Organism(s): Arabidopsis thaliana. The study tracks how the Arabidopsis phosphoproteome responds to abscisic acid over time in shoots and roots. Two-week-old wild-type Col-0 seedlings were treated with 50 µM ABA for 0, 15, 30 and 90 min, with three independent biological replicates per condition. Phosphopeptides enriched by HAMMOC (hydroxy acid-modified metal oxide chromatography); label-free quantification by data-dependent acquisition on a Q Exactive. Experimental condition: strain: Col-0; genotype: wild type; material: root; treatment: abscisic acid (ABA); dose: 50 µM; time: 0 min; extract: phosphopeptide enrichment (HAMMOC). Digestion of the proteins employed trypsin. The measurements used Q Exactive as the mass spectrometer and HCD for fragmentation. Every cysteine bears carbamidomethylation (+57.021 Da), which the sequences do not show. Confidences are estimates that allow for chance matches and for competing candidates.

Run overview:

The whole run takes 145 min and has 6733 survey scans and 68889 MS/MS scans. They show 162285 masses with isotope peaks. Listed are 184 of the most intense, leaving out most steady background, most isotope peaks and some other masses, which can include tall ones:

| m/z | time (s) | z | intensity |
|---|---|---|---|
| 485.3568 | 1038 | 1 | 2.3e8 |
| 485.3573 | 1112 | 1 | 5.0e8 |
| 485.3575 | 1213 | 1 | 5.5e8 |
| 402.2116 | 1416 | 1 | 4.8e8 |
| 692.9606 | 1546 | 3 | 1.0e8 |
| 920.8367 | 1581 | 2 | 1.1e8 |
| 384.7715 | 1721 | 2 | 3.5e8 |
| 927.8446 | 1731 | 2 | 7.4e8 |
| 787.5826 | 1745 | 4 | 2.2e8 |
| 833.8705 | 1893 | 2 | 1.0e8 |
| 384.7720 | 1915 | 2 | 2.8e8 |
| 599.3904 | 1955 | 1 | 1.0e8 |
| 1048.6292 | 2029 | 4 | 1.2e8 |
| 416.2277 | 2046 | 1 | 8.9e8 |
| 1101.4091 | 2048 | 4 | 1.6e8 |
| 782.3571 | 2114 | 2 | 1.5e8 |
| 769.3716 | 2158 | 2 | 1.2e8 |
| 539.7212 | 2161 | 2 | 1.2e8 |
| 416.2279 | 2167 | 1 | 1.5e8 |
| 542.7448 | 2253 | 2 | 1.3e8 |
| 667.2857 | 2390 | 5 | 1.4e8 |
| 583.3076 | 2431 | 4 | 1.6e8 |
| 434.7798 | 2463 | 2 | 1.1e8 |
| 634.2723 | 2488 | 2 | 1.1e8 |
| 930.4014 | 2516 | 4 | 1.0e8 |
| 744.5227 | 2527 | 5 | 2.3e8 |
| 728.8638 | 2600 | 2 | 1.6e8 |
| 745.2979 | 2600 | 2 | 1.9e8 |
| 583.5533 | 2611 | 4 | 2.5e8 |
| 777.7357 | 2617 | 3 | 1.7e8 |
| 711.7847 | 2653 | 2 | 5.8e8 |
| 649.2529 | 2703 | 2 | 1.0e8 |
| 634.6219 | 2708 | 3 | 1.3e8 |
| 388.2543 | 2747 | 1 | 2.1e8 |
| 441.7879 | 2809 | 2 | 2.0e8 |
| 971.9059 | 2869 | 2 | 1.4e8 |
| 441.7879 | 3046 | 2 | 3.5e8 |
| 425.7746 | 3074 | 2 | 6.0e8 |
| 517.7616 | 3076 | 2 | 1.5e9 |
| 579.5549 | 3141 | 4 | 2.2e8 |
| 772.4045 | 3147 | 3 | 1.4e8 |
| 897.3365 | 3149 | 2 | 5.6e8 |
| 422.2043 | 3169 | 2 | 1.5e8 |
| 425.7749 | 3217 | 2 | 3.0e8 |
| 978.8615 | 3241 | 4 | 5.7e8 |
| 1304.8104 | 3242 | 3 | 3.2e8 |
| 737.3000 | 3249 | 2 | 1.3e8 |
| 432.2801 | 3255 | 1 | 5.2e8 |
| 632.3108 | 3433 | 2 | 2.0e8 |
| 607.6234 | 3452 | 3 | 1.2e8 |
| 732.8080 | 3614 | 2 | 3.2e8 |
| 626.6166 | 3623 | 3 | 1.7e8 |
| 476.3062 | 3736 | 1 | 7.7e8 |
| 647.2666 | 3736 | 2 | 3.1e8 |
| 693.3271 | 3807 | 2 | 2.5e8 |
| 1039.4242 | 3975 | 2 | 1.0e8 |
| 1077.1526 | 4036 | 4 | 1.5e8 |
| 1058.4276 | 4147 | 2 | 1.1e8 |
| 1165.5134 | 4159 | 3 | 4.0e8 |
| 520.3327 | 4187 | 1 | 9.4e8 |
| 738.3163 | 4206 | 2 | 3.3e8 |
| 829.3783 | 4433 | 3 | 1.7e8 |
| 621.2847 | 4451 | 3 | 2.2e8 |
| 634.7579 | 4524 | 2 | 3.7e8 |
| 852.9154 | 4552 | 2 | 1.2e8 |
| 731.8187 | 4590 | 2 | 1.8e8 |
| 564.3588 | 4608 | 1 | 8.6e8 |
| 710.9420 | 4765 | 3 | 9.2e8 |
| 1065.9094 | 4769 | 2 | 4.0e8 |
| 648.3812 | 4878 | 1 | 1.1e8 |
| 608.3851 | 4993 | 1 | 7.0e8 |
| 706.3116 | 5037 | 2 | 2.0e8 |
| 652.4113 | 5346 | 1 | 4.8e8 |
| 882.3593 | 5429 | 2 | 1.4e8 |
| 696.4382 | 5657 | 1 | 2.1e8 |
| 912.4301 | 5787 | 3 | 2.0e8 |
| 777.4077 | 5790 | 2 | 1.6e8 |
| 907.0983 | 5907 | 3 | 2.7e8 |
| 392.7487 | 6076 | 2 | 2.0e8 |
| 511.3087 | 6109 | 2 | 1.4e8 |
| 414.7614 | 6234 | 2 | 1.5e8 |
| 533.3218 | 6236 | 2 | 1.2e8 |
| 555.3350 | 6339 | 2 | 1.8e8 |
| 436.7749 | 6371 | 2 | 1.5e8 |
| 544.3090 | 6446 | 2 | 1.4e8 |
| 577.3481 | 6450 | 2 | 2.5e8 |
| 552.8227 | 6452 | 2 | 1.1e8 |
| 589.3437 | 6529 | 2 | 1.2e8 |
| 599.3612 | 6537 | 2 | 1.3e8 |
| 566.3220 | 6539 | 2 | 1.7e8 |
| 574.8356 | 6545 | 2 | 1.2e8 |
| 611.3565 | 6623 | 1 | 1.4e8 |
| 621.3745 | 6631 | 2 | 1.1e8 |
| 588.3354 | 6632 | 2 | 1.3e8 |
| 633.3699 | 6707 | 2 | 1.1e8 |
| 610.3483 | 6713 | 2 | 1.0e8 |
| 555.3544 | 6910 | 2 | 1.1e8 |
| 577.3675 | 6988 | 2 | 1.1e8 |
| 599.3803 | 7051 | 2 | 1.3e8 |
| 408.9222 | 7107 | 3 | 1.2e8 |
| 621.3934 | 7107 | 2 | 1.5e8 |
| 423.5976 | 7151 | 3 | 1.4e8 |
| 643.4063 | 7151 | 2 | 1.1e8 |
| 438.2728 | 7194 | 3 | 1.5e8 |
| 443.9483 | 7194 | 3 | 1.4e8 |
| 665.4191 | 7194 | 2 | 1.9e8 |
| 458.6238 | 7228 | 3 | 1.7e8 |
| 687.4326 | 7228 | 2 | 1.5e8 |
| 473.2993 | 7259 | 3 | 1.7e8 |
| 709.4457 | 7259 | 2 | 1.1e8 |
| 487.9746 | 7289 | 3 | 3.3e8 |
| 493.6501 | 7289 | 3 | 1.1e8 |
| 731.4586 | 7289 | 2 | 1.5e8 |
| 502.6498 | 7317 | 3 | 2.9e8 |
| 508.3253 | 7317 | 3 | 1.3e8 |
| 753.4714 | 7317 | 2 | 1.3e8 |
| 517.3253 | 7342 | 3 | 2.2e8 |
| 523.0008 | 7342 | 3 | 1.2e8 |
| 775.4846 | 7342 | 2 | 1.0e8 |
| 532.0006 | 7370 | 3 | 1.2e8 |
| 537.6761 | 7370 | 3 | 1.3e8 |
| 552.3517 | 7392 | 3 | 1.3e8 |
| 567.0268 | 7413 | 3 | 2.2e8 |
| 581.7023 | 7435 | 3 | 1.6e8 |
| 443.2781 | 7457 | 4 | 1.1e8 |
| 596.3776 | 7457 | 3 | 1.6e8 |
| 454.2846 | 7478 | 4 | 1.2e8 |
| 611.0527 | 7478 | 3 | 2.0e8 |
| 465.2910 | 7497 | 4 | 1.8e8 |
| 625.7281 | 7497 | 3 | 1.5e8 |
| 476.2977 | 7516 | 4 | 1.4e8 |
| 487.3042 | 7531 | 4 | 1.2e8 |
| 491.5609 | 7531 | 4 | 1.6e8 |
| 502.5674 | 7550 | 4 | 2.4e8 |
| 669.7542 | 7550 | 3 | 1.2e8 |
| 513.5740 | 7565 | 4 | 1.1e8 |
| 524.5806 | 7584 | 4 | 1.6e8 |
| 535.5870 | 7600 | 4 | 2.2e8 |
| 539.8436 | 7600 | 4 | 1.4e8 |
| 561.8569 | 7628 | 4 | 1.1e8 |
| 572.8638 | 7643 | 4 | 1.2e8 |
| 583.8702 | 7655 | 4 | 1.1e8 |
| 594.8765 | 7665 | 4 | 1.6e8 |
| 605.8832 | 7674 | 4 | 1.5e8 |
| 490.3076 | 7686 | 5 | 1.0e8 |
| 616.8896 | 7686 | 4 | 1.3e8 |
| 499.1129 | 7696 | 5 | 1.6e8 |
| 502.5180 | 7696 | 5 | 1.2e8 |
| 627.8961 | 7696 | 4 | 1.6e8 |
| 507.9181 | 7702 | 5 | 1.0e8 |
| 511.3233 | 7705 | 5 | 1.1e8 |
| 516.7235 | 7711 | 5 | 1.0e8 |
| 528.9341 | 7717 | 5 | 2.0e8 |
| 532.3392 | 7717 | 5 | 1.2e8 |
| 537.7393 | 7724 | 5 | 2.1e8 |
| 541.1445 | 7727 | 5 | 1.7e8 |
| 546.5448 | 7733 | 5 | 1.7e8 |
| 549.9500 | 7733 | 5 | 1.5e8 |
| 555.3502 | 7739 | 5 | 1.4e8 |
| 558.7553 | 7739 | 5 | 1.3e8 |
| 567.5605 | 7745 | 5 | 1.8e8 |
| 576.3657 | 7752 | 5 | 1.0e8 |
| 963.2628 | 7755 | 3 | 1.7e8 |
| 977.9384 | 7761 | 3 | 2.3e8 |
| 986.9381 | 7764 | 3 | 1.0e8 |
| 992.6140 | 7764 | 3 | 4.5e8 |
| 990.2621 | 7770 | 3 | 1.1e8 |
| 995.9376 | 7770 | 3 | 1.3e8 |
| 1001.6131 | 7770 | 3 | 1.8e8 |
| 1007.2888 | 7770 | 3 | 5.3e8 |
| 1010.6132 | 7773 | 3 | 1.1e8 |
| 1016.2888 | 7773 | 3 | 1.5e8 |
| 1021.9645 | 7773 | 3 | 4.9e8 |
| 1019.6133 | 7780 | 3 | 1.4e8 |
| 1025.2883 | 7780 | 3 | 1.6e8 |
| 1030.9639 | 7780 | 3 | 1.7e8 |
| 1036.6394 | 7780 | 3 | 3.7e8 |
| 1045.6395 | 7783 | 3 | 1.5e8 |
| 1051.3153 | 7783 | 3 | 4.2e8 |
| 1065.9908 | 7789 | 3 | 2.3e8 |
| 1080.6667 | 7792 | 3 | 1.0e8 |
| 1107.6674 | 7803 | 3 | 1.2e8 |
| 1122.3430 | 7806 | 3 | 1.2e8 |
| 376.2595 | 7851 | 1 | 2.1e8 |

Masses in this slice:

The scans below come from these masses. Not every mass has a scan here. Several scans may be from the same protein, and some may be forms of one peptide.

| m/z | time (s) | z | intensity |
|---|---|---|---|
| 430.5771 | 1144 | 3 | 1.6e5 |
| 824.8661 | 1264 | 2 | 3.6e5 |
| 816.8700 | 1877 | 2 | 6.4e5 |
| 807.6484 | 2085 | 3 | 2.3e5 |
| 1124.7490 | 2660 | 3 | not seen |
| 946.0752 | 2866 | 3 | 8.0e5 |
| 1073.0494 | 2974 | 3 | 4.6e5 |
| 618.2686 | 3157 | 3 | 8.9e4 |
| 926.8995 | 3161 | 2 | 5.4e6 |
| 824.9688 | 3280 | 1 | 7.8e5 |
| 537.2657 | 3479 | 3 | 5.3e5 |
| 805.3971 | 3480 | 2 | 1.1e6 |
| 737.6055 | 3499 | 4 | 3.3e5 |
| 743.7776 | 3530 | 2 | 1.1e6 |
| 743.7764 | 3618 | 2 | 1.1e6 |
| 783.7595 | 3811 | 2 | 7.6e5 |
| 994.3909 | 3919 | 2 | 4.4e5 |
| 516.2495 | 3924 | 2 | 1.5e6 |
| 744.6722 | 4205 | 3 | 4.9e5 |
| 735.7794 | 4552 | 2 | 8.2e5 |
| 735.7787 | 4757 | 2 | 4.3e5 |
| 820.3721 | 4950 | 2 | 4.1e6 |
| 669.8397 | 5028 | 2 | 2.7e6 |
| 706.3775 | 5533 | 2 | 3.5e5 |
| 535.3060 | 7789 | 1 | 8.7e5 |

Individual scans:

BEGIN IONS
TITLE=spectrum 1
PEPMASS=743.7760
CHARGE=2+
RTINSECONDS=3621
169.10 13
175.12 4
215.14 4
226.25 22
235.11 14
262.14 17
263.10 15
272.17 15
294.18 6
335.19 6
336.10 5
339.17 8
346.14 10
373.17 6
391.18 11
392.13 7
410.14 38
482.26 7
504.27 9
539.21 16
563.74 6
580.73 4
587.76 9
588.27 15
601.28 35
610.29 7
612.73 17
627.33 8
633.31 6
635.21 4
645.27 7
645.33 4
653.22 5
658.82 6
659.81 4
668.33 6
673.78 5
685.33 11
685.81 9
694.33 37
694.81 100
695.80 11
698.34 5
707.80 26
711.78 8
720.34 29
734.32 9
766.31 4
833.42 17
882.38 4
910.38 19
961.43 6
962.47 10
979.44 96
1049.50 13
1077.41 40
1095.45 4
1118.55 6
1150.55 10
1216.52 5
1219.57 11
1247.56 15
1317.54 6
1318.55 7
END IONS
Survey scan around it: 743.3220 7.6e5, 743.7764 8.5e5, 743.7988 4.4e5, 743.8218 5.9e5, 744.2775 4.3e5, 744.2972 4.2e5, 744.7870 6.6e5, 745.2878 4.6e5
Proposed sequence: DFM(+15.99)PS(+79.97)DTDFSTK [high, 95%]; DFM(+15.99)PSDT(+79.97)DFSTK [very low, 5%]
The site of the modification is ambiguous.
Peak assignments, taking the likeliest candidate:
979.44,y9-98
1077.41,y9
410.14,b3
612.73,y10^2
539.21,y9^2
263.10,b2
235.11,a2
346.14,b3-64
711.78,prec-64^2
482.26,y4
392.13,b3-18
563.74,y10-98^2
335.19,y3
698.34,y6
882.38,y8-98
580.73,y10-64^2

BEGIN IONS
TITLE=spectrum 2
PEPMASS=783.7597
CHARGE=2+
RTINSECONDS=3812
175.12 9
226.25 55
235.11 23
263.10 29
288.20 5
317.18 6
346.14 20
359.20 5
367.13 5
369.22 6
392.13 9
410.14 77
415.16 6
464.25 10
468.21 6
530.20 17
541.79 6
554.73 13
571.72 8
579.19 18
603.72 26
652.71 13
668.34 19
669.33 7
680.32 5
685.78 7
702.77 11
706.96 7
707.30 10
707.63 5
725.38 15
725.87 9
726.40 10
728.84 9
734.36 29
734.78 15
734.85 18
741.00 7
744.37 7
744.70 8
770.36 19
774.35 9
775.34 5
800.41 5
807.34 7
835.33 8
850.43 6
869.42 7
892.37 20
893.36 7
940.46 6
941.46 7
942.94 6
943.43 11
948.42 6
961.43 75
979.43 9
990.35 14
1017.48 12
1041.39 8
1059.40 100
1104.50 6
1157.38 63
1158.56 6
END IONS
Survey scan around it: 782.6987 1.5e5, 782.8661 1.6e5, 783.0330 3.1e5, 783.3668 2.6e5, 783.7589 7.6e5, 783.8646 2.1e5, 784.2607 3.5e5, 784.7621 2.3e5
Proposed sequence: DFM(+15.99)PS(+79.97)DTDFST(+79.97)K [low, 45%]; DFM(+15.99)PS(+79.97)DTDFS(+79.97)TK [very low, 35%]
The site of the modification is ambiguous.
Peak assignments, taking the likeliest candidate:
1059.40,y9-98
410.14,b3
1157.38,y9
263.10,b2
603.72,y10-98^2
235.11,a2
346.14,b3-64
579.19,y9^2
530.20,y9-98^2
652.71,y10^2
464.25,y4-98
392.13,b3-18
415.16,y3
317.18,y3-98
680.32,y6-98

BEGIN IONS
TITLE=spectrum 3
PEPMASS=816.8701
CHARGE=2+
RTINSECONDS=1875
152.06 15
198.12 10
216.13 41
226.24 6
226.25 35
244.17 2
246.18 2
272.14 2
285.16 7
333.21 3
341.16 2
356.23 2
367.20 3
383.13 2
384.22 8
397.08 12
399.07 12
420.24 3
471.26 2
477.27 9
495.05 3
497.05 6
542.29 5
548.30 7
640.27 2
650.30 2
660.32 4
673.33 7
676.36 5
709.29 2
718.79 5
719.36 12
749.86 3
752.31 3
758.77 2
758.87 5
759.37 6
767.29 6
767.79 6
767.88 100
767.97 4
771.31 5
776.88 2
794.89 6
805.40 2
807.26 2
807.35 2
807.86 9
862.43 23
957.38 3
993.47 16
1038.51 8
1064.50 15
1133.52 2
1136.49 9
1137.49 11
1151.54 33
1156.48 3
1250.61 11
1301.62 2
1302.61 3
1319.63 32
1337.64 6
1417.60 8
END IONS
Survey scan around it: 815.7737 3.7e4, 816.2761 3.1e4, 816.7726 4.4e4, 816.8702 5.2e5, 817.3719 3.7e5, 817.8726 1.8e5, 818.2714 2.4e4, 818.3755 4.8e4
Proposed sequence: SKS(+79.97)VSAMGEQAGSSVK [high, 95%]
Peak assignments:
767.88,prec-98^2
216.13,b2
1151.54,y12
1319.63,y14-98
862.43,y9
993.47,y10
1064.50,y11
1250.61,y13
198.12,b2-18
807.86,prec-18^2
477.27,y5
1417.60,y14
384.22,b4-98
285.16,b3-98
673.33,b7-98
548.30,y6
676.36,y7
542.29,b6-98
771.31,b7
660.32,y14-98^2
957.38,b9
333.21,y3
420.24,y4
1156.48,b11
805.40,y8
1133.52,y12-18
246.18,y2
640.27,b6
471.26,b5-98
383.13,b3

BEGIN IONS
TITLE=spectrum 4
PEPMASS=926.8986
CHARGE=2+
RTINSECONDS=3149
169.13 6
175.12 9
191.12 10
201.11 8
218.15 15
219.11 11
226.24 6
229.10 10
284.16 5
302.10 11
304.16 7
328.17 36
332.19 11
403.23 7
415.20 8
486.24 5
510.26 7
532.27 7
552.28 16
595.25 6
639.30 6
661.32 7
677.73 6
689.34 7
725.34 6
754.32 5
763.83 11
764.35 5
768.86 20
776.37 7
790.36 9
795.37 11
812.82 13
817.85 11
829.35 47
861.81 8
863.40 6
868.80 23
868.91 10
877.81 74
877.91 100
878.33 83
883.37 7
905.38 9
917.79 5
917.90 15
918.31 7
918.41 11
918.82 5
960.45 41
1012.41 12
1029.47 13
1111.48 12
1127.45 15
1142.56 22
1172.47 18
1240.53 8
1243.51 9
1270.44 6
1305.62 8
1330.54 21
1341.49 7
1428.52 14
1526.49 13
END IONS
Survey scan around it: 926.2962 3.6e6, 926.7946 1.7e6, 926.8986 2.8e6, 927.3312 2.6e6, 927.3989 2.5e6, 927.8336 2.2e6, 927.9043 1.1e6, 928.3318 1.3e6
Proposed sequence: FASGSYLS(+79.97)PSSHGYGQK [very high, 99%]
Peak assignments:
877.91,prec-98^2
960.45,y9
1142.56,y11-98
768.86,y15-98^2
552.28,y5
1127.45,y10
917.90,prec-18^2
1029.47,y10-98
817.85,y15^2
332.19,y3
219.11,b2
795.37,b8-98
191.12,a2
1240.53,y11
1305.62,y12-98
689.34,y6
776.37,y7
725.34,y14-98^2
863.40,y8
595.25,b6-18

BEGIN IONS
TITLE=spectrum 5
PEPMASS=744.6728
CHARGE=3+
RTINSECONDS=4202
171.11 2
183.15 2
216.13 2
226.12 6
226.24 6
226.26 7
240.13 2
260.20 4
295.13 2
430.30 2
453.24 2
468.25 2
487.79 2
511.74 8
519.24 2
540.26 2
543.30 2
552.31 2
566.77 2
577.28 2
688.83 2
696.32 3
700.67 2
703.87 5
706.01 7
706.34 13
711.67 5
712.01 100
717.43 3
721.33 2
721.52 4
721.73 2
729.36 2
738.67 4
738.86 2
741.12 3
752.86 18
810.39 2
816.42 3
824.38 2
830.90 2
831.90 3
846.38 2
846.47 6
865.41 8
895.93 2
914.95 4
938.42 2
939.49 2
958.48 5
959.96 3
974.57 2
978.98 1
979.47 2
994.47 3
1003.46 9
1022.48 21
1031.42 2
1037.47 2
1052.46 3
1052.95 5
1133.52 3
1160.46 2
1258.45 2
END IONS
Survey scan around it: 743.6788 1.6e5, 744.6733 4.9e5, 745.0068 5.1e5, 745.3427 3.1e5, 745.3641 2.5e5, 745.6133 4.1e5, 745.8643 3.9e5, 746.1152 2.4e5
Proposed sequence: KSEETES(+79.97)EEEKETWGLLK [low, 60%]; KSEET(+79.97)ESEEEKETWGLLK [very low, 35%]
The site of the modification is ambiguous.
Peak assignments, taking the likeliest candidate:
712.01,prec-98^3
1003.46,y17-98^2
846.47,y7
1052.95,y17^2 M+1
260.20,y2
738.67,prec-18^3
994.47,b17-98^2
1052.46,y17^2
717.43,y6
959.96,y16-98^2
430.30,y4
552.31,y9^2
1031.42,b9-98
830.90,y14-98^2
216.13,b2
1160.46,b10-98
543.30,y9-18^2
487.79,y8^2
974.57,y8
1258.45,b10
171.11,internal GL

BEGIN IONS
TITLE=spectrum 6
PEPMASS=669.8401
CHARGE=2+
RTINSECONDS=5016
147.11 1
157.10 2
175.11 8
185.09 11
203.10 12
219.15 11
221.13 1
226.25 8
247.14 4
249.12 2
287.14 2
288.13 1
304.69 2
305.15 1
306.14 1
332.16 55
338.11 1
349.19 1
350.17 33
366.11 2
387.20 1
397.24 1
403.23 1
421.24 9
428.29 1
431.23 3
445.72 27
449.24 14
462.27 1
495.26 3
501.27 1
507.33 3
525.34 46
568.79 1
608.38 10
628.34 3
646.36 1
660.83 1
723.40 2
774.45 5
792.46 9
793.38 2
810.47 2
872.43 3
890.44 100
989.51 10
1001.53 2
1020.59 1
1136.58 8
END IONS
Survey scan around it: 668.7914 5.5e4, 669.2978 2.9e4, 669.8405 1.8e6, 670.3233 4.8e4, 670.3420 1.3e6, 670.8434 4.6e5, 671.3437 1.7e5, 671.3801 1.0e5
Proposed sequence: TTFVPST(+79.97)PPALK [high, 95%]
Peak assignments:
890.44,y8
332.16,b3-18
525.34,y5
350.17,b3
445.72,y8^2
449.24,b4
203.10,b2
185.09,b2-18
219.15,internal FV-28
608.38,y6-98
989.51,y9
792.46,y8-98
421.24,a4
1136.58,y10
175.11,a2
247.14,internal FV
495.26,y9^2
872.43,y8-18
431.23,b4-18
793.38,y7
366.11,internal PST(+79.97)
249.12,internal TF
304.69,y6-98^2
428.29,y4
147.11,y1
568.79,y10^2
660.83,prec-18^2
221.13,internal TF-28

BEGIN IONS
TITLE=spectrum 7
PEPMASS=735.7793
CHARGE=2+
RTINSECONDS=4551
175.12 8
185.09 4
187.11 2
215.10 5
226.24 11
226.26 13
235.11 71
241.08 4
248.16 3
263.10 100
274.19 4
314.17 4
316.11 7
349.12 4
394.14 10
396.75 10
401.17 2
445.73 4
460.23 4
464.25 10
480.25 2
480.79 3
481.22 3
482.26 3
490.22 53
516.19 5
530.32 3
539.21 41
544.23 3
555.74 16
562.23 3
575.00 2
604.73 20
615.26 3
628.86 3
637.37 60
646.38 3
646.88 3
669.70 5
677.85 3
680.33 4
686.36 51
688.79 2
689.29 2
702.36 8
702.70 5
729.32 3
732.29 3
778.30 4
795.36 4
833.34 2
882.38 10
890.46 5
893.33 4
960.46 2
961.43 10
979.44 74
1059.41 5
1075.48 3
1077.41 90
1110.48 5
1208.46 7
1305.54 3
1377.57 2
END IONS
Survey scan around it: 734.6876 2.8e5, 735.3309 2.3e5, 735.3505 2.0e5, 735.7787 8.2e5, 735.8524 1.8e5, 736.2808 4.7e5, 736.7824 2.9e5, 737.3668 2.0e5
Relative to scan 1, the neutral mass is about 15.99 Da lighter. Recurring here: scan 1's b2, y9 and y9^2. Shifted by that mass, divided by the ion's charge: that scan's b3 to 394.14, y10^2 to 604.73.
Proposed sequence: DFMPSDTDFS(+79.97)TK [high, 90%]; DFMPSDTDFST(+79.97)K [very low, 10%]
The site of the modification is ambiguous.
Peak assignments, taking the likeliest candidate:
263.10,b2
1077.41,y9
979.44,y9-98
235.11,a2
490.22,y9-98^2
539.21,y9^2
604.73,y10^2
555.74,y10-98^2
882.38,y8-98
464.25,y4-98
394.14,b3
1208.46,y10
1110.48,y10-98
1059.41,y9-18
516.19,internal PSDTD
778.30,y6
893.33,y7
680.33,y6-98
185.09,internal PS
795.36,y7-98
562.23,y4
248.16,y2
401.17,internal PSDT

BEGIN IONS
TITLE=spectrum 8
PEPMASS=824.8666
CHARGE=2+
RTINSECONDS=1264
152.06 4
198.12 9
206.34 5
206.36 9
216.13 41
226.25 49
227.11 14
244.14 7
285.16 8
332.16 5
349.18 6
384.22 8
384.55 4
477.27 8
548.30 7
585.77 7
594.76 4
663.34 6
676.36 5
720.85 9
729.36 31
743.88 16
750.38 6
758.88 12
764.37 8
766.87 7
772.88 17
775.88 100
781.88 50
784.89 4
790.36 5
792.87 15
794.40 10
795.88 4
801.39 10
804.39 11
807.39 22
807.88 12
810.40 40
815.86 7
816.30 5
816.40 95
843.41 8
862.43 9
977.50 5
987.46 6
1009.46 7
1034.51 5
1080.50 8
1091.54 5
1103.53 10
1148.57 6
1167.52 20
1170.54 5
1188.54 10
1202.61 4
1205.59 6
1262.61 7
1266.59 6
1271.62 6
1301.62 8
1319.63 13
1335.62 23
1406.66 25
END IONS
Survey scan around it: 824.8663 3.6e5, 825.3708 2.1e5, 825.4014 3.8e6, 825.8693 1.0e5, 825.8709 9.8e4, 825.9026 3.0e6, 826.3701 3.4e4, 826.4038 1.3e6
Compared with scan 3, this peptide measures about 15.99 Da heavier. Recurring here: scan 3's b2, y5, y6, y7 and y9. Moved by the same mass: scan 3's y10 to 1009.46, y11 to 1080.50, y12 to 1167.52, y13 to 1266.59.
Proposed sequence: SKS(+79.97)VSAM(+15.99)GEQAGSSVK [high, 90%]; S(+79.97)KSVSAM(+15.99)GEQAGSSVK [very low, 5%]
The site of the modification is ambiguous.
Peak assignments, taking the likeliest candidate:
775.88,prec-98^2
216.13,b2
1335.62,y14-98
1167.52,y12
792.87,prec-64^2
1103.53,y12-64
862.43,y9
198.12,b2-18
477.27,y5
384.22,b4-98
285.16,b3-98
1080.50,y11
1009.46,y10
548.30,y6
815.86,prec-18^2
1266.59,y13
676.36,y7

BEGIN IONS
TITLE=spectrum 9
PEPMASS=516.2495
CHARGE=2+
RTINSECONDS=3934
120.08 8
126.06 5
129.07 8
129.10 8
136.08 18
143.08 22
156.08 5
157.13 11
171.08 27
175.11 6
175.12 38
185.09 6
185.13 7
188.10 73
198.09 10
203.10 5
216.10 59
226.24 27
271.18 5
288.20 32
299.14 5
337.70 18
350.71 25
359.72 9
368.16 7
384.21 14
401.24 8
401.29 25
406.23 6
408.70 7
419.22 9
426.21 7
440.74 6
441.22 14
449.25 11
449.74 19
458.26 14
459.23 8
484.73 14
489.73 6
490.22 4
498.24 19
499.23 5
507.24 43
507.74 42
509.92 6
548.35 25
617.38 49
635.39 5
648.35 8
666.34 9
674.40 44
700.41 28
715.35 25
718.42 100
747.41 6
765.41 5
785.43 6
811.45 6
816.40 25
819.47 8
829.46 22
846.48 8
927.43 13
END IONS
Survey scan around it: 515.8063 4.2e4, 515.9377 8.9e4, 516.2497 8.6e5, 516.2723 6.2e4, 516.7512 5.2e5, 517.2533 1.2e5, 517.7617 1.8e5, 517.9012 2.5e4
Proposed sequence: NTTS(+79.97)FIIR [very high, 98%]
Peak assignments:
718.42,y6-98
188.10,a2
216.10,b2
617.38,y5-98
507.24,prec-18^2
507.74,prec-17^2
175.12,y1
288.20,y2
715.35,y5
548.35,y4
816.40,y6
401.29,y3
198.09,b2-18
359.72,y6-98^2
459.23,y7^2
120.08,imm(F)
819.47,y7-98
408.70,y6^2
185.09,internal TT-18
175.11,internal TT-28
203.10,internal TT
271.18,y2-17
299.14,b3-18

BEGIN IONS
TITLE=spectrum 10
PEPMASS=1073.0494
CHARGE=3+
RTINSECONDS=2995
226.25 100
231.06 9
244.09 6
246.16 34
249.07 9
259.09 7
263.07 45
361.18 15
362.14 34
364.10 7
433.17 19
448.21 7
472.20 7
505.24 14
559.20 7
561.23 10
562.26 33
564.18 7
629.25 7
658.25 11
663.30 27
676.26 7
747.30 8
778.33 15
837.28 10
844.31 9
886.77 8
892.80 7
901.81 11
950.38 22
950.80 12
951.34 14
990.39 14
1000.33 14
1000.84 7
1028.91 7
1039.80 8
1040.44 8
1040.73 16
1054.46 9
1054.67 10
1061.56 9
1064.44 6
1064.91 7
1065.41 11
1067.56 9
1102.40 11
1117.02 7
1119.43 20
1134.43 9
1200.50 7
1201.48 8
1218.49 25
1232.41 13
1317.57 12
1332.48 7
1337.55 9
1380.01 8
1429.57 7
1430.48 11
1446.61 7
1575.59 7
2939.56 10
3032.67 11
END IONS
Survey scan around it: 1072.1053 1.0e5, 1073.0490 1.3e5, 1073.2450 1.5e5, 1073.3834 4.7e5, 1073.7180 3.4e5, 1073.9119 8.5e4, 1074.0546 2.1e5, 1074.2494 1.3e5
Proposed sequence: DM(+15.99)VAQDANEEVVENES(+79.97)ES(+79.97)DGDDTGGSDAR [very high, 99%]
Peak assignments:
263.07,b2
362.14,b3
246.16,y2
562.26,y6
663.30,y7
1218.49,b11
950.38,y10
1119.43,b10
433.17,b4
778.33,y8
361.18,y3
505.24,y5
990.39,b9
951.34,y18-98^2
1000.33,y18^2
1232.41,y12
1317.57,b12
950.80,y17^2
658.25,b6-18
1430.48,y14-98
1065.41,y11
901.81,y17-98^2
1102.40,b10-17
561.23,b5
837.28,y16-98^2
844.31,b8-17
1134.43,y12-98
231.06,internal DD
1201.48,b11-17
747.30,b7
448.21,y4
1446.61,b13
259.09,internal EE
676.26,b6
472.20,internal NEEV
1429.57,b13-17
244.09,internal QD

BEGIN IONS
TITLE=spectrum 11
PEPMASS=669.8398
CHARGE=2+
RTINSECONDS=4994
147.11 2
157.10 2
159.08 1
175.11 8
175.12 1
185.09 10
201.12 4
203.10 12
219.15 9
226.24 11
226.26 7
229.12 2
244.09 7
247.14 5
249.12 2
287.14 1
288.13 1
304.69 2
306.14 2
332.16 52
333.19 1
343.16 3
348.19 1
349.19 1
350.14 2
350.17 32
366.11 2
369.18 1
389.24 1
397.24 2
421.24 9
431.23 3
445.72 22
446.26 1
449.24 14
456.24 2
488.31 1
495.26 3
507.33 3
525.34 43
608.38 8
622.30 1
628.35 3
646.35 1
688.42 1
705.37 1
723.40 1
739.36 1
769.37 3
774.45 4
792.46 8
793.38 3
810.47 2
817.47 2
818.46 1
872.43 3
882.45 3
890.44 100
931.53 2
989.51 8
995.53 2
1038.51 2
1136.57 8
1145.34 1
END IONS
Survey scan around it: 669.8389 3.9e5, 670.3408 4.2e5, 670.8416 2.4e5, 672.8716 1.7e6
Same precursor as scan 6 and at about the same time. Recurring here: that scan's y1, y5, y7, y8, y8^2, y9, y9^2 and y10.
Proposed sequence: TTFVPST(+79.97)PPALK [very high, 98%]
Peak assignments:
890.44,y8
332.16,b3-18
525.34,y5
350.17,b3
445.72,y8^2
449.24,b4
203.10,b2
185.09,b2-18
219.15,internal FV-28
421.24,a4
175.11,a2
1136.57,y10
608.38,y6-98
989.51,y9
792.46,y8-98
247.14,internal FV
431.23,b4-18
793.38,y7
495.26,y9^2
872.43,y8-18
147.11,y1
366.11,internal PST(+79.97)
249.12,internal TF
304.69,y6-98^2
348.19,internal TFV
446.26,y9-98^2

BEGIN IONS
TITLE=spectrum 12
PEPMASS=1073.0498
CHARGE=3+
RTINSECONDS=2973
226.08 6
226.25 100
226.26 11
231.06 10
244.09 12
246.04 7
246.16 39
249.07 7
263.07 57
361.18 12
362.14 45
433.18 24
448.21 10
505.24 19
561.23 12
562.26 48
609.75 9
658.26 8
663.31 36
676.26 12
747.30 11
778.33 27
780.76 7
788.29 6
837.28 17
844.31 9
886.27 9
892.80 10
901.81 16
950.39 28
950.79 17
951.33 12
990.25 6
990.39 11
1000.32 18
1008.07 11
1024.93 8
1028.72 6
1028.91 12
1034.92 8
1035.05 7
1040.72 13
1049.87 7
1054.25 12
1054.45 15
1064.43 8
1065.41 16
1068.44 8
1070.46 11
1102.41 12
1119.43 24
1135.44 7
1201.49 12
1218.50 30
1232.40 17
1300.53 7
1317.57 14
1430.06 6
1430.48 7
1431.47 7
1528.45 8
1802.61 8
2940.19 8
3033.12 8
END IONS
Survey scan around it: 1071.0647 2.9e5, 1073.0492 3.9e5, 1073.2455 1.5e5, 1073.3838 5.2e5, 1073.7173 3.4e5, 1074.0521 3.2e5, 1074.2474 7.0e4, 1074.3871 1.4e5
Same precursor as scan 10 and at about the same time. Recurring here: that scan's y6, y7, y8, y10, y11, y12, y17^2 and y18^2.
Proposed sequence: DM(+15.99)VAQDANEEVVENES(+79.97)ES(+79.97)DGDDTGGSDAR [very high, 99%]
Peak assignments:
263.07,b2
562.26,y6
362.14,b3
246.16,y2
663.31,y7
1218.50,b11
950.39,y10
778.33,y8
1119.43,b10
433.18,b4
505.24,y5
1000.32,y18^2
950.79,y17^2
1232.40,y12
837.28,y16-98^2
901.81,y17-98^2
1065.41,y11
1317.57,b12
244.09,internal QD
561.23,b5
1102.41,b10-17
361.18,y3
676.26,b6
951.33,y18-98^2
990.39,b9
747.30,b7
448.21,y4
231.06,internal DD
886.27,y16^2
844.31,b8-17
1802.61,y17-98
1528.45,y14
1431.47,y14-98 M+1
1430.48,y14-98
1300.53,b12-17
1049.87,y19^2

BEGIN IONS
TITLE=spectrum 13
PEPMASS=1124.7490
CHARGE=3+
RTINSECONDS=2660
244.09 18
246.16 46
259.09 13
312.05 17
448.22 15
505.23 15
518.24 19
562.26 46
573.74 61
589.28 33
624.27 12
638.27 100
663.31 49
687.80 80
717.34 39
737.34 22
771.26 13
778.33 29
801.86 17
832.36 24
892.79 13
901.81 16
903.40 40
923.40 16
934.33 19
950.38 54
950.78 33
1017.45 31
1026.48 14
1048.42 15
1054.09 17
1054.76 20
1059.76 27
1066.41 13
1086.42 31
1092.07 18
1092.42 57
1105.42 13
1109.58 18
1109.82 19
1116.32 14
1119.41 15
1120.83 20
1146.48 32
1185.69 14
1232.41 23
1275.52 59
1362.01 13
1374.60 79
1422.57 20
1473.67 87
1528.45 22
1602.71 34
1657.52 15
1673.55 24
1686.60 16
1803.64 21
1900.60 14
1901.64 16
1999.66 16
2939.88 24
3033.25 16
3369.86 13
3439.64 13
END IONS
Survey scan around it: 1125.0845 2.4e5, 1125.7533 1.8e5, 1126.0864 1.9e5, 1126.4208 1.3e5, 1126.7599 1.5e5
Proposed sequence: RDM(+15.99)VAQNANEEVVENES(+79.97)ES(+79.97)DGDDTGGSDAR [high, 90%]
Peak assignments:
950.38,y10
663.31,y7
246.16,y2
562.26,y6
717.34,b6
950.78,y17^2
589.28,b5
778.33,y8
1673.55,y16-98
1232.41,y12
1528.45,y14
518.24,b4
1999.66,y18
901.81,y17-98^2
505.23,y5
448.22,y4
1900.60,y17

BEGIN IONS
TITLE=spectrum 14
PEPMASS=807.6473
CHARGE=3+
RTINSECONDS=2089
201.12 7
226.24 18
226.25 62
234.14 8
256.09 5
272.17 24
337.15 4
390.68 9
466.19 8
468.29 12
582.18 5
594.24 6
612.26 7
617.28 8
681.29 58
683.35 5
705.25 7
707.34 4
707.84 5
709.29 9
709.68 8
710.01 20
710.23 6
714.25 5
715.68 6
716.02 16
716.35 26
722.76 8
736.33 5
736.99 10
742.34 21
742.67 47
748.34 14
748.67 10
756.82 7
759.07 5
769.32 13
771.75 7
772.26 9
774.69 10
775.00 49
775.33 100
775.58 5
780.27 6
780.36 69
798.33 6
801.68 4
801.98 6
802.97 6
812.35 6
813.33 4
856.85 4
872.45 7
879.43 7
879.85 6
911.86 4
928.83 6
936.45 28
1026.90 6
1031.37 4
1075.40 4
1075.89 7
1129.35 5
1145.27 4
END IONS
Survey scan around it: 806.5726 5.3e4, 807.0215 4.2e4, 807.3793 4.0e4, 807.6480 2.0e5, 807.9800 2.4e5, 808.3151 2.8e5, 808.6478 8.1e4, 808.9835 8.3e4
Proposed sequence: EVS(+79.97)GEQCEEDNQGVVGM(+15.99)DQSK [high, 90%]
Peak assignments:
775.33,prec-98^3 M+1
780.36,y7
681.29,y6
775.00,prec-98^3
936.45,y9
716.35,y7-64
390.68,y7^2
234.14,y2
612.26,b6-98
879.43,y8
872.45,y9-64
201.12,a2
801.98,prec-17^3
710.23,b6
582.18,b5
911.86,y16-17^2

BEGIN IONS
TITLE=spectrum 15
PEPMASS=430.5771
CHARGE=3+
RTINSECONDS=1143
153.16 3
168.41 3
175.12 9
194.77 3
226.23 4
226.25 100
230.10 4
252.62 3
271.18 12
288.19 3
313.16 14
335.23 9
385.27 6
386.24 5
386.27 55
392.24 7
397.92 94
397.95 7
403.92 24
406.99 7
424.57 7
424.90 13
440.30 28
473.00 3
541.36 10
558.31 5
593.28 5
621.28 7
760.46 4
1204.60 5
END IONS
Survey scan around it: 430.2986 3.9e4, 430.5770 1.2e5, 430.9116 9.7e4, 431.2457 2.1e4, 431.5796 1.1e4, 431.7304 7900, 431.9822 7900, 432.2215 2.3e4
Proposed sequence: RSS(+79.97)PIKPIRR [moderate, 75%]; RS(+79.97)SPIKPIRR [very low, 15%]
The site of the modification is ambiguous.
Peak assignments, taking the likeliest candidate:
397.92,prec-98^3
440.30,y7^2
313.16,b3-98
424.90,prec-17^3
271.18,y4^2
541.36,y4
175.12,y1
335.23,y5^2
621.28,b5
424.57,prec-18^3
593.28,a5
558.31,b9^2

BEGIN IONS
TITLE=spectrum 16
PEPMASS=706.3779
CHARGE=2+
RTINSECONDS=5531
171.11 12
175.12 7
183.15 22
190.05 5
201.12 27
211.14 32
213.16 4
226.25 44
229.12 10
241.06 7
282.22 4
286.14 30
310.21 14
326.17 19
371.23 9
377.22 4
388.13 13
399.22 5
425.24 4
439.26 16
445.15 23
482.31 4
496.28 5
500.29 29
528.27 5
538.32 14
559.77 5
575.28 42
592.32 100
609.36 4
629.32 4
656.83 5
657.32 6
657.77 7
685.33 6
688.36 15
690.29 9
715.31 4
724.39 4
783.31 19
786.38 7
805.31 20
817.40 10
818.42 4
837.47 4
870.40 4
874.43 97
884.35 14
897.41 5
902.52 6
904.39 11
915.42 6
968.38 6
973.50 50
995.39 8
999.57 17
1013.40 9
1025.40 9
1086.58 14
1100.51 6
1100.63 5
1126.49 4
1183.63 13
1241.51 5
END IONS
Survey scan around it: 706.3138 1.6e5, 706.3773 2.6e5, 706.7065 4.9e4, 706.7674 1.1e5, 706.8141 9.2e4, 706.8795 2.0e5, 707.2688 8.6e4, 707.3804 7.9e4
Proposed sequence: DLPLVGEIPSSER [very high, 99%]
Peak assignments:
592.32,y11^2
874.43,y8
973.50,y9
575.28,y5
211.14,internal LP
286.14,internal VGE
201.12,a2
183.15,internal LP-28
326.17,b3
439.26,b4
688.36,y6
1086.58,y10
310.21,internal PLV
538.32,b5
1183.63,y11
817.40,y7
229.12,b2
175.12,y1
399.22,internal LVGE
496.28,internal PLVGE
213.16,internal LV
724.39,b7
837.47,b8
609.36,internal PLVGEI

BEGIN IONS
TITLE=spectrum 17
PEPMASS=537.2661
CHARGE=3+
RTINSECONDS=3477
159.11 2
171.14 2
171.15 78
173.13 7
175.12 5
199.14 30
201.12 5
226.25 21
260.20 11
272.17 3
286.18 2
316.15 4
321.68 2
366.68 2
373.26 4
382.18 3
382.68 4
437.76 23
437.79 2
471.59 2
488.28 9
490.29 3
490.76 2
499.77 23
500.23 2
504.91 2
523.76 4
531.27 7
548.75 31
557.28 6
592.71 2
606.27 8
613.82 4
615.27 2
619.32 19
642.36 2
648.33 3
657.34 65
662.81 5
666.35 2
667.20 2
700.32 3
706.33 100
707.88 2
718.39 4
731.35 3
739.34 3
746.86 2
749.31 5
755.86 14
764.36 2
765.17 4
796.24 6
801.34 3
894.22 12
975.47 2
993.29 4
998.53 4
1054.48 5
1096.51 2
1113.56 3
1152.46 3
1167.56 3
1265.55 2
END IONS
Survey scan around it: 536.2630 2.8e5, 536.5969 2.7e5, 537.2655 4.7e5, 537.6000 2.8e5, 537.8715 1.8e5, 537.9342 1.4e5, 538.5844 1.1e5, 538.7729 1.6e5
Proposed sequence: VVSLDPARDS(+79.97)TELK [high, 95%]
Peak assignments:
706.33,y12^2
171.15,a2
657.34,y12-98^2
548.75,y9^2
199.14,b2
499.77,y9-98^2
755.86,y13^2
260.20,y2
606.27,y10^2
531.27,prec-18^3
173.13,internal SL-28
557.28,y10-98^2
201.12,internal SL
662.81,y11^2
613.82,y11-98^2
998.53,y9-98
316.15,internal SLD
490.29,y4
1113.56,y10-98
1096.51,y9
746.86,y13-18^2
286.18,b3
500.23,y8^2

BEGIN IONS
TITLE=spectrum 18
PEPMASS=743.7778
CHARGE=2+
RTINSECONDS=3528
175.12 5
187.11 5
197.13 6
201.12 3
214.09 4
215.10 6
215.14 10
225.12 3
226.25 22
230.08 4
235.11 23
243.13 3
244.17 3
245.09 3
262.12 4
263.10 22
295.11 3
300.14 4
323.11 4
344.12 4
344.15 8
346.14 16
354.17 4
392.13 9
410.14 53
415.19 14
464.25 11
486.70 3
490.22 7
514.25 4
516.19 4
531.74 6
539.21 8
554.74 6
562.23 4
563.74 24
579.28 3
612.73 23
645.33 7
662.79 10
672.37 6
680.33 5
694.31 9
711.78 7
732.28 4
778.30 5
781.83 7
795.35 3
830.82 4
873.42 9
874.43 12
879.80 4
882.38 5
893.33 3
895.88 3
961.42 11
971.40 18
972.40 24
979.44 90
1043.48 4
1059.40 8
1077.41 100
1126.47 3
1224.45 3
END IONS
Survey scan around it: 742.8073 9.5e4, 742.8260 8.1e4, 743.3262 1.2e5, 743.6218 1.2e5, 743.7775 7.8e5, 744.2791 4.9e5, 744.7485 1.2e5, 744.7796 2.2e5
The same precursor as scan 1, but 2 min earlier. A modification may sit on another residue here, which would move the fragments between the two sites. The peaks in common include that scan's b2, b3, y9, y9^2 and y10^2.
Proposed sequence: DFM(+15.99)PSDTDFST(+79.97)K [low, 60%]; DFM(+15.99)PSDTDFS(+79.97)TK [low, 40%]
The site of the modification is ambiguous.
Peak assignments, taking the likeliest candidate:
1077.41,y9
979.44,y9-98
410.14,b3
563.74,y10-98^2
235.11,a2
612.73,y10^2
263.10,b2
346.14,b3-64
464.25,y4-98
392.13,b3-18
1059.40,y9-18
539.21,y9^2
490.22,y9-98^2
711.78,prec-64^2
778.30,y6
882.38,y8-98
680.33,y6-98
516.19,internal PSDTD
562.23,y4
245.09,b2-18
295.11,internal FM(+15.99)
579.28,y5-98
893.33,y7
795.35,y7-98
1126.47,y10-98
1224.45,y10

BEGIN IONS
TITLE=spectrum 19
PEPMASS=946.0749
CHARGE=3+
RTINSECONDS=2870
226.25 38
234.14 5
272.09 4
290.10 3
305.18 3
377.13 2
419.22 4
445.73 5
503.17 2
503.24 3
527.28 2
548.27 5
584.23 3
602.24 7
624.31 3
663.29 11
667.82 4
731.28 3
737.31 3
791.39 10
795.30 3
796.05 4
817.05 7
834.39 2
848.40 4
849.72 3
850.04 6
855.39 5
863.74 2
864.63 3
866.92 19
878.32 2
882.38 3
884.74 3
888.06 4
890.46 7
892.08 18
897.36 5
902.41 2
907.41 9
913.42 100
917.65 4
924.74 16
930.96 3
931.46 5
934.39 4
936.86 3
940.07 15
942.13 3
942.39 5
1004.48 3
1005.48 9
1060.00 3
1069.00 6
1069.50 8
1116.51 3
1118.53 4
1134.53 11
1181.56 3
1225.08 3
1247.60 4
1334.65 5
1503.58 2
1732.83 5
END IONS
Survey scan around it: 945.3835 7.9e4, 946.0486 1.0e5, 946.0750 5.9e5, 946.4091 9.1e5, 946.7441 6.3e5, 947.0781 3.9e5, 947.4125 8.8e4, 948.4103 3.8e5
Proposed sequence: SSDSGS(+79.97)VEM(+15.99)KPTAESLEDVKDENASK [very high, 98%]
Peak assignments:
913.42,prec-98^3
866.92,y16^2
924.74,prec-64^3
940.07,prec-18^3
1134.53,y10
663.29,y6
791.39,y7
1005.48,y9
1069.50,y19^2 M+1
602.24,b7-98
890.46,y8
850.04,y23^3 M+1
1069.00,y19^2
234.14,y2
548.27,y5
931.46,y17^2 M+1
1334.65,y12
1732.83,y16
445.73,y8^2
1247.60,y11
667.82,y12^2
419.22,y4
1118.53,y20^2
888.06,y24^3
272.09,b3-18
930.96,y17^2
1004.48,y18^2
1181.56,y22-98^2
1225.08,y23-98^2
1060.00,y19-18^2
795.30,b15^2
731.28,b8-98
305.18,y3
1116.51,y10-18
849.72,y23^3
290.10,b3
624.31,y11^2
503.24,y9^2
377.13,b4
503.17,b6-98
878.32,b9-98

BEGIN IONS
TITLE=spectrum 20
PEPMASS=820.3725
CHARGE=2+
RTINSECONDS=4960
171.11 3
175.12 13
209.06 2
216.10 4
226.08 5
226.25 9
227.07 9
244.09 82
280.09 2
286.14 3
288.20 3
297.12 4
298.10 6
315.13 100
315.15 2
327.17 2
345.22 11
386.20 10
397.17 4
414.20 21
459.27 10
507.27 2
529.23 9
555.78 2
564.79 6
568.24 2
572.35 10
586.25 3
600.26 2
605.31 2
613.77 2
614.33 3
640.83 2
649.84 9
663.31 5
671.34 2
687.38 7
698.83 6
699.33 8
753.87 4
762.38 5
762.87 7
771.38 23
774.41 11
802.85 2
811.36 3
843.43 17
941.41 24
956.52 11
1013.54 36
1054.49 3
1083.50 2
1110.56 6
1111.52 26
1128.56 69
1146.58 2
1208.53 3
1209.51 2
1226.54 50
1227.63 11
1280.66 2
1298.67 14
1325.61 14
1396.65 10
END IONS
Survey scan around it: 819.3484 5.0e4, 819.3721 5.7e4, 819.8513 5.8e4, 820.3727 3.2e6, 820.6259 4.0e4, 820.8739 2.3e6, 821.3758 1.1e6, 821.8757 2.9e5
Proposed sequence: DQAVDGLS(+79.97)SDLNGIR [very high, 98%]
Peak assignments:
315.13,b3
244.09,b2
1128.56,y11-98
1226.54,y11
1013.54,y10-98
1111.52,y10
941.41,y8
771.38,prec-98^2
414.20,b4
843.43,y8-98
1298.67,y13-98
1325.61,y12
175.12,y1
345.22,y3
774.41,y7
1227.63,y12-98
956.52,y9-98
572.35,y5
386.20,a4
459.27,y4
1396.65,y13
227.07,b2-17
529.23,b5
649.84,y13-98^2
699.33,b7
687.38,y6
698.83,y13^2
298.10,b3-17
564.79,y11-98^2
226.08,b2-18
663.31,y12^2
216.10,a2
397.17,b4-17
297.12,b3-18
1208.53,y11-18
288.20,y2
586.25,b6
1054.49,y9
171.11,internal AV
614.33,y12-98^2
286.14,internal AVD
811.36,prec-18^2
1209.51,y11-17
613.77,y11^2
507.27,y10-98^2
568.24,b6-18
671.34,a7
1083.50,b11-98

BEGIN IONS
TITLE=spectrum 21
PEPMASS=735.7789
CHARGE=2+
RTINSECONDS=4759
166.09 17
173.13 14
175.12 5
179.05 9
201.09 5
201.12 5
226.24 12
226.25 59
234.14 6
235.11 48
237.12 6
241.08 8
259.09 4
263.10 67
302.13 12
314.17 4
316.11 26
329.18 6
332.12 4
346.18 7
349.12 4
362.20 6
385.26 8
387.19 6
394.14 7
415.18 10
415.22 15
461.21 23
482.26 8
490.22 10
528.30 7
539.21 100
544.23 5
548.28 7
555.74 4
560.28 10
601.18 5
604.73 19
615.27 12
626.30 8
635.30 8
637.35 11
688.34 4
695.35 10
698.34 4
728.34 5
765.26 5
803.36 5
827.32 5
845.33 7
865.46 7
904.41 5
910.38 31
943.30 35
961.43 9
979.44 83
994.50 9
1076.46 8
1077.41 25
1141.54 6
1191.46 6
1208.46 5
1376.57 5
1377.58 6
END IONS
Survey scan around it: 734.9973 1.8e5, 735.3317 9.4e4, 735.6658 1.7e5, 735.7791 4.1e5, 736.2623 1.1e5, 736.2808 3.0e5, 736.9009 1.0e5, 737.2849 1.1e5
The same precursor as scan 7, but 3 min later. A modification may sit on another residue here, which would move the fragments between the two sites. The peaks in common include scan 7's b2, b3, y9, y9^2, y10 and y10^2.
Proposed sequence: DFMPS(+79.97)DTDFSTK [high, 85%]
Peak assignments:
539.21,y9^2
979.44,y9-98
263.10,b2
235.11,a2
1077.41,y9
604.73,y10^2
490.22,y9-98^2
482.26,y4
394.14,b3
1208.46,y10
555.74,y10-98^2
698.34,y6

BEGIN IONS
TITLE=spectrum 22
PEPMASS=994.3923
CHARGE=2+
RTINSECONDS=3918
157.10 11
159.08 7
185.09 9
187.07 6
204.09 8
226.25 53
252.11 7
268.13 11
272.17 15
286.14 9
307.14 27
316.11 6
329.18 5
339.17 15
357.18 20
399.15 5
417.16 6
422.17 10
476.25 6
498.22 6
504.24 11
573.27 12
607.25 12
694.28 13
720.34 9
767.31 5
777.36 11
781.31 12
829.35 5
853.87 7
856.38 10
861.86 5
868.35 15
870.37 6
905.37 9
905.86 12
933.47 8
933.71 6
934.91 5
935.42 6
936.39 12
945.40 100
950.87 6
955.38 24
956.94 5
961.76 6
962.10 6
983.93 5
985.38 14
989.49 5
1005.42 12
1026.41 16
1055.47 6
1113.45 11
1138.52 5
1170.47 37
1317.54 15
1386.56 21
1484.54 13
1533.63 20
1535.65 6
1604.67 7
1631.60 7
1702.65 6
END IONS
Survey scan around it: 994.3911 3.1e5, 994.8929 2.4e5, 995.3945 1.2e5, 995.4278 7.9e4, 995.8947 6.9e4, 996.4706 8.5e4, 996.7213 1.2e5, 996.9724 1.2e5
Proposed sequence: SPTAFS(+79.97)FGSASSSSGQDCK [very high, 99%]
Peak assignments:
945.40,prec-98^2
1170.47,y12
307.14,y2
955.38,y9
1386.56,y14-98
1533.63,y15-98
357.18,b4
1026.41,y10
868.35,y8
1317.54,y13
339.17,b4-18
985.38,prec-18^2
694.28,y6
1484.54,y14
573.27,b6-98
781.31,y7
607.25,y5
268.13,b3-18
1113.45,y11
157.10,a2
504.24,b5
777.36,b8-98
422.17,y3
185.09,b2
286.14,b3
720.34,b7-98
159.08,internal SA
1631.60,y15
1604.67,y16-98
950.87,y18^2
935.42,b10-98
476.25,a5
1702.65,y16
329.18,a4
767.31,y15-98^2

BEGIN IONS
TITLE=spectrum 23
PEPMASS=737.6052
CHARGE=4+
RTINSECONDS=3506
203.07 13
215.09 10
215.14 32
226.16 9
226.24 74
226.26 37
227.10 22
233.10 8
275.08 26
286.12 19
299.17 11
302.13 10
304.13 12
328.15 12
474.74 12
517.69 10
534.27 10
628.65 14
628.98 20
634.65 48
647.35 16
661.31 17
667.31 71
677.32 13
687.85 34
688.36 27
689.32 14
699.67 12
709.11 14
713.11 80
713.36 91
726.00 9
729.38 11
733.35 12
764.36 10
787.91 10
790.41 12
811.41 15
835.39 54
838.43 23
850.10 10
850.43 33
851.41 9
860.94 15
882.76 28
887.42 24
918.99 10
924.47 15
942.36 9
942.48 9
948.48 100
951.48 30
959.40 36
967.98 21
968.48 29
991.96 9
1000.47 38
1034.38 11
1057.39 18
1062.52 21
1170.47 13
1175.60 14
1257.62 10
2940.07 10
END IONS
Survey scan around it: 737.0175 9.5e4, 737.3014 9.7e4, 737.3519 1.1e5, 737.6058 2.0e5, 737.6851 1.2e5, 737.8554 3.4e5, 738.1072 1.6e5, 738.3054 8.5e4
Proposed sequence: SDVPEHVAIPETTVPKEESTGTSS(+79.97)NKK [very low, 25%]; SDVPEHVAIPETTVPKEESTGTS(+79.97)SNKK [very low, 25%]; SDVPEHVAIPETTVPKEES(+79.97)TGTSSNKK [very low, 15%]; SDVPEHVAIPETTVPKEESTGT(+79.97)SSNKK [very low, 10%]
The site of the modification is ambiguous.
Peak assignments, taking the likeliest candidate:
948.48,b9
713.36,prec-98^4 M+1
713.11,prec-98^4
667.31,y18^3
835.39,b8
1000.47,y18^2
687.85,y13-98^2
951.48,y18-98^2
882.76,y24^3
887.42,y16^2
838.43,y16-98^2
647.35,internal PEHVAI
203.07,b2
474.74,b9^2
733.35,prec-17^4
328.15,internal PET
764.36,b7
787.91,y15-98^2
302.13,b3
1257.62,b12-18
534.27,internal PEHVA

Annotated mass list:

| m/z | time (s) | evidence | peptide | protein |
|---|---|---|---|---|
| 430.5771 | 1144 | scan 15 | RSS(+79.97)PIKPIRR (site uncertain) | RSA1 |
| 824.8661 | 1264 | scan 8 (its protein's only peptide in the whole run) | SKS(+79.97)VSAM(+15.99)GEQAGSSVK (site uncertain) | Uncharacterized protein (Q8L9U2) (rests on one peptide) |
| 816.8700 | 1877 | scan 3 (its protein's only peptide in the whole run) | SKS(+79.97)VSAMGEQAGSSVK | Uncharacterized protein (Q8L9U2) (rests on one peptide) |
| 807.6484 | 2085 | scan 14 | EVS(+79.97)GEQCEEDNQGVVGM(+15.99)DQSK | PRLI-interacting factor A (A0A384LM88) |
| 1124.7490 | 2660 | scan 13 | RDM(+15.99)VAQNANEEVVENES(+79.97)ES(+79.97)DGDDTGGSDAR | a variant or close relative of PRLI-interacting factor A (A0A384LM88) |
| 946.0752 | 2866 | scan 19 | SSDSGS(+79.97)VEM(+15.99)KPTAESLEDVKDENASK | RSA1 |
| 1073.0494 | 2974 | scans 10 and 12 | DM(+15.99)VAQDANEEVVENES(+79.97)ES(+79.97)DGDDTGGSDAR | PRLI-interacting factor A (A0A384LM88) |
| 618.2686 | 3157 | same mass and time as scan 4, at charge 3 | FASGSYLS(+79.97)PSSHGYGQK | RSA1 |
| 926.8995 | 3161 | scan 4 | FASGSYLS(+79.97)PSSHGYGQK | RSA1 |
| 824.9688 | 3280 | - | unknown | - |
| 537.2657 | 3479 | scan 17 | VVSLDPARDS(+79.97)TELK | CML36 |
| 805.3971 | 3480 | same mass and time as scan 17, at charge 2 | VVSLDPARDS(+79.97)TELK | CML36 |
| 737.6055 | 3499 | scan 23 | SDVPEHVAIPETTVPKEESTGTSS(+79.97)NKK (only a guess) | RSA1, if the peptide is right |
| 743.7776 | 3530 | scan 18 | DFM(+15.99)PSDTDFST(+79.97)K (site uncertain) | SEC31B |
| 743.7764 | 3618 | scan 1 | DFM(+15.99)PS(+79.97)DTDFSTK (site uncertain) | SEC31B |
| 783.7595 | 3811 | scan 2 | DFM(+15.99)PS(+79.97)DTDFST(+79.97)K (site uncertain) | SEC31B |
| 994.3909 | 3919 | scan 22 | SPTAFS(+79.97)FGSASSSSGQDCK | CML36 |
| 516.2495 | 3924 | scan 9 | NTTS(+79.97)FIIR | PRLI-interacting factor A (A0A384LM88) |
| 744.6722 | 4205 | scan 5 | KSEETES(+79.97)EEEKETWGLLK (site uncertain) | SEC31B |
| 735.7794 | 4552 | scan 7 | DFMPSDTDFS(+79.97)TK (site uncertain) | SEC31B |
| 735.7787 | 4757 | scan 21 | DFMPS(+79.97)DTDFSTK | SEC31B |
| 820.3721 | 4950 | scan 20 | DQAVDGLS(+79.97)SDLNGIR | SEC31B |
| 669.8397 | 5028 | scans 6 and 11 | TTFVPST(+79.97)PPALK | SEC31B |
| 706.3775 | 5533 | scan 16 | DLPLVGEIPSSER | SEC31B |
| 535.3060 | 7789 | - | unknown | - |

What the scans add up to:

- Scans 1, 2, 5, 6, 7, 11, 16, 18, 20 and 21: 5 peptides of Protein transport protein SEC31 homolog B (SEC31B, Q8L611). These scans cover residues 54-66, 430-447, 474-488, 534-545 and 875-886 of its 1104 residues.
- Scans 4, 15 and 19: 3 peptides of Protein SHORT ROOT IN SALT MEDIUM 1 (RSA1, F4IS91). These scans cover residues 125-141, 472-481 and 871-896 of its 1340 residues. Scan 23 may belong here too.
- Scans 9, 10, 12, 13 and 14: 4 peptides of PRLI-interacting factor A (At5g19900, A0A384LM88) or of its close relatives.
- Scans 17 and 22: 2 peptides of Probable calcium-binding protein CML36 (CML36, Q9SS31). These scans cover residues 24-42 and 132-145 of its 209 residues.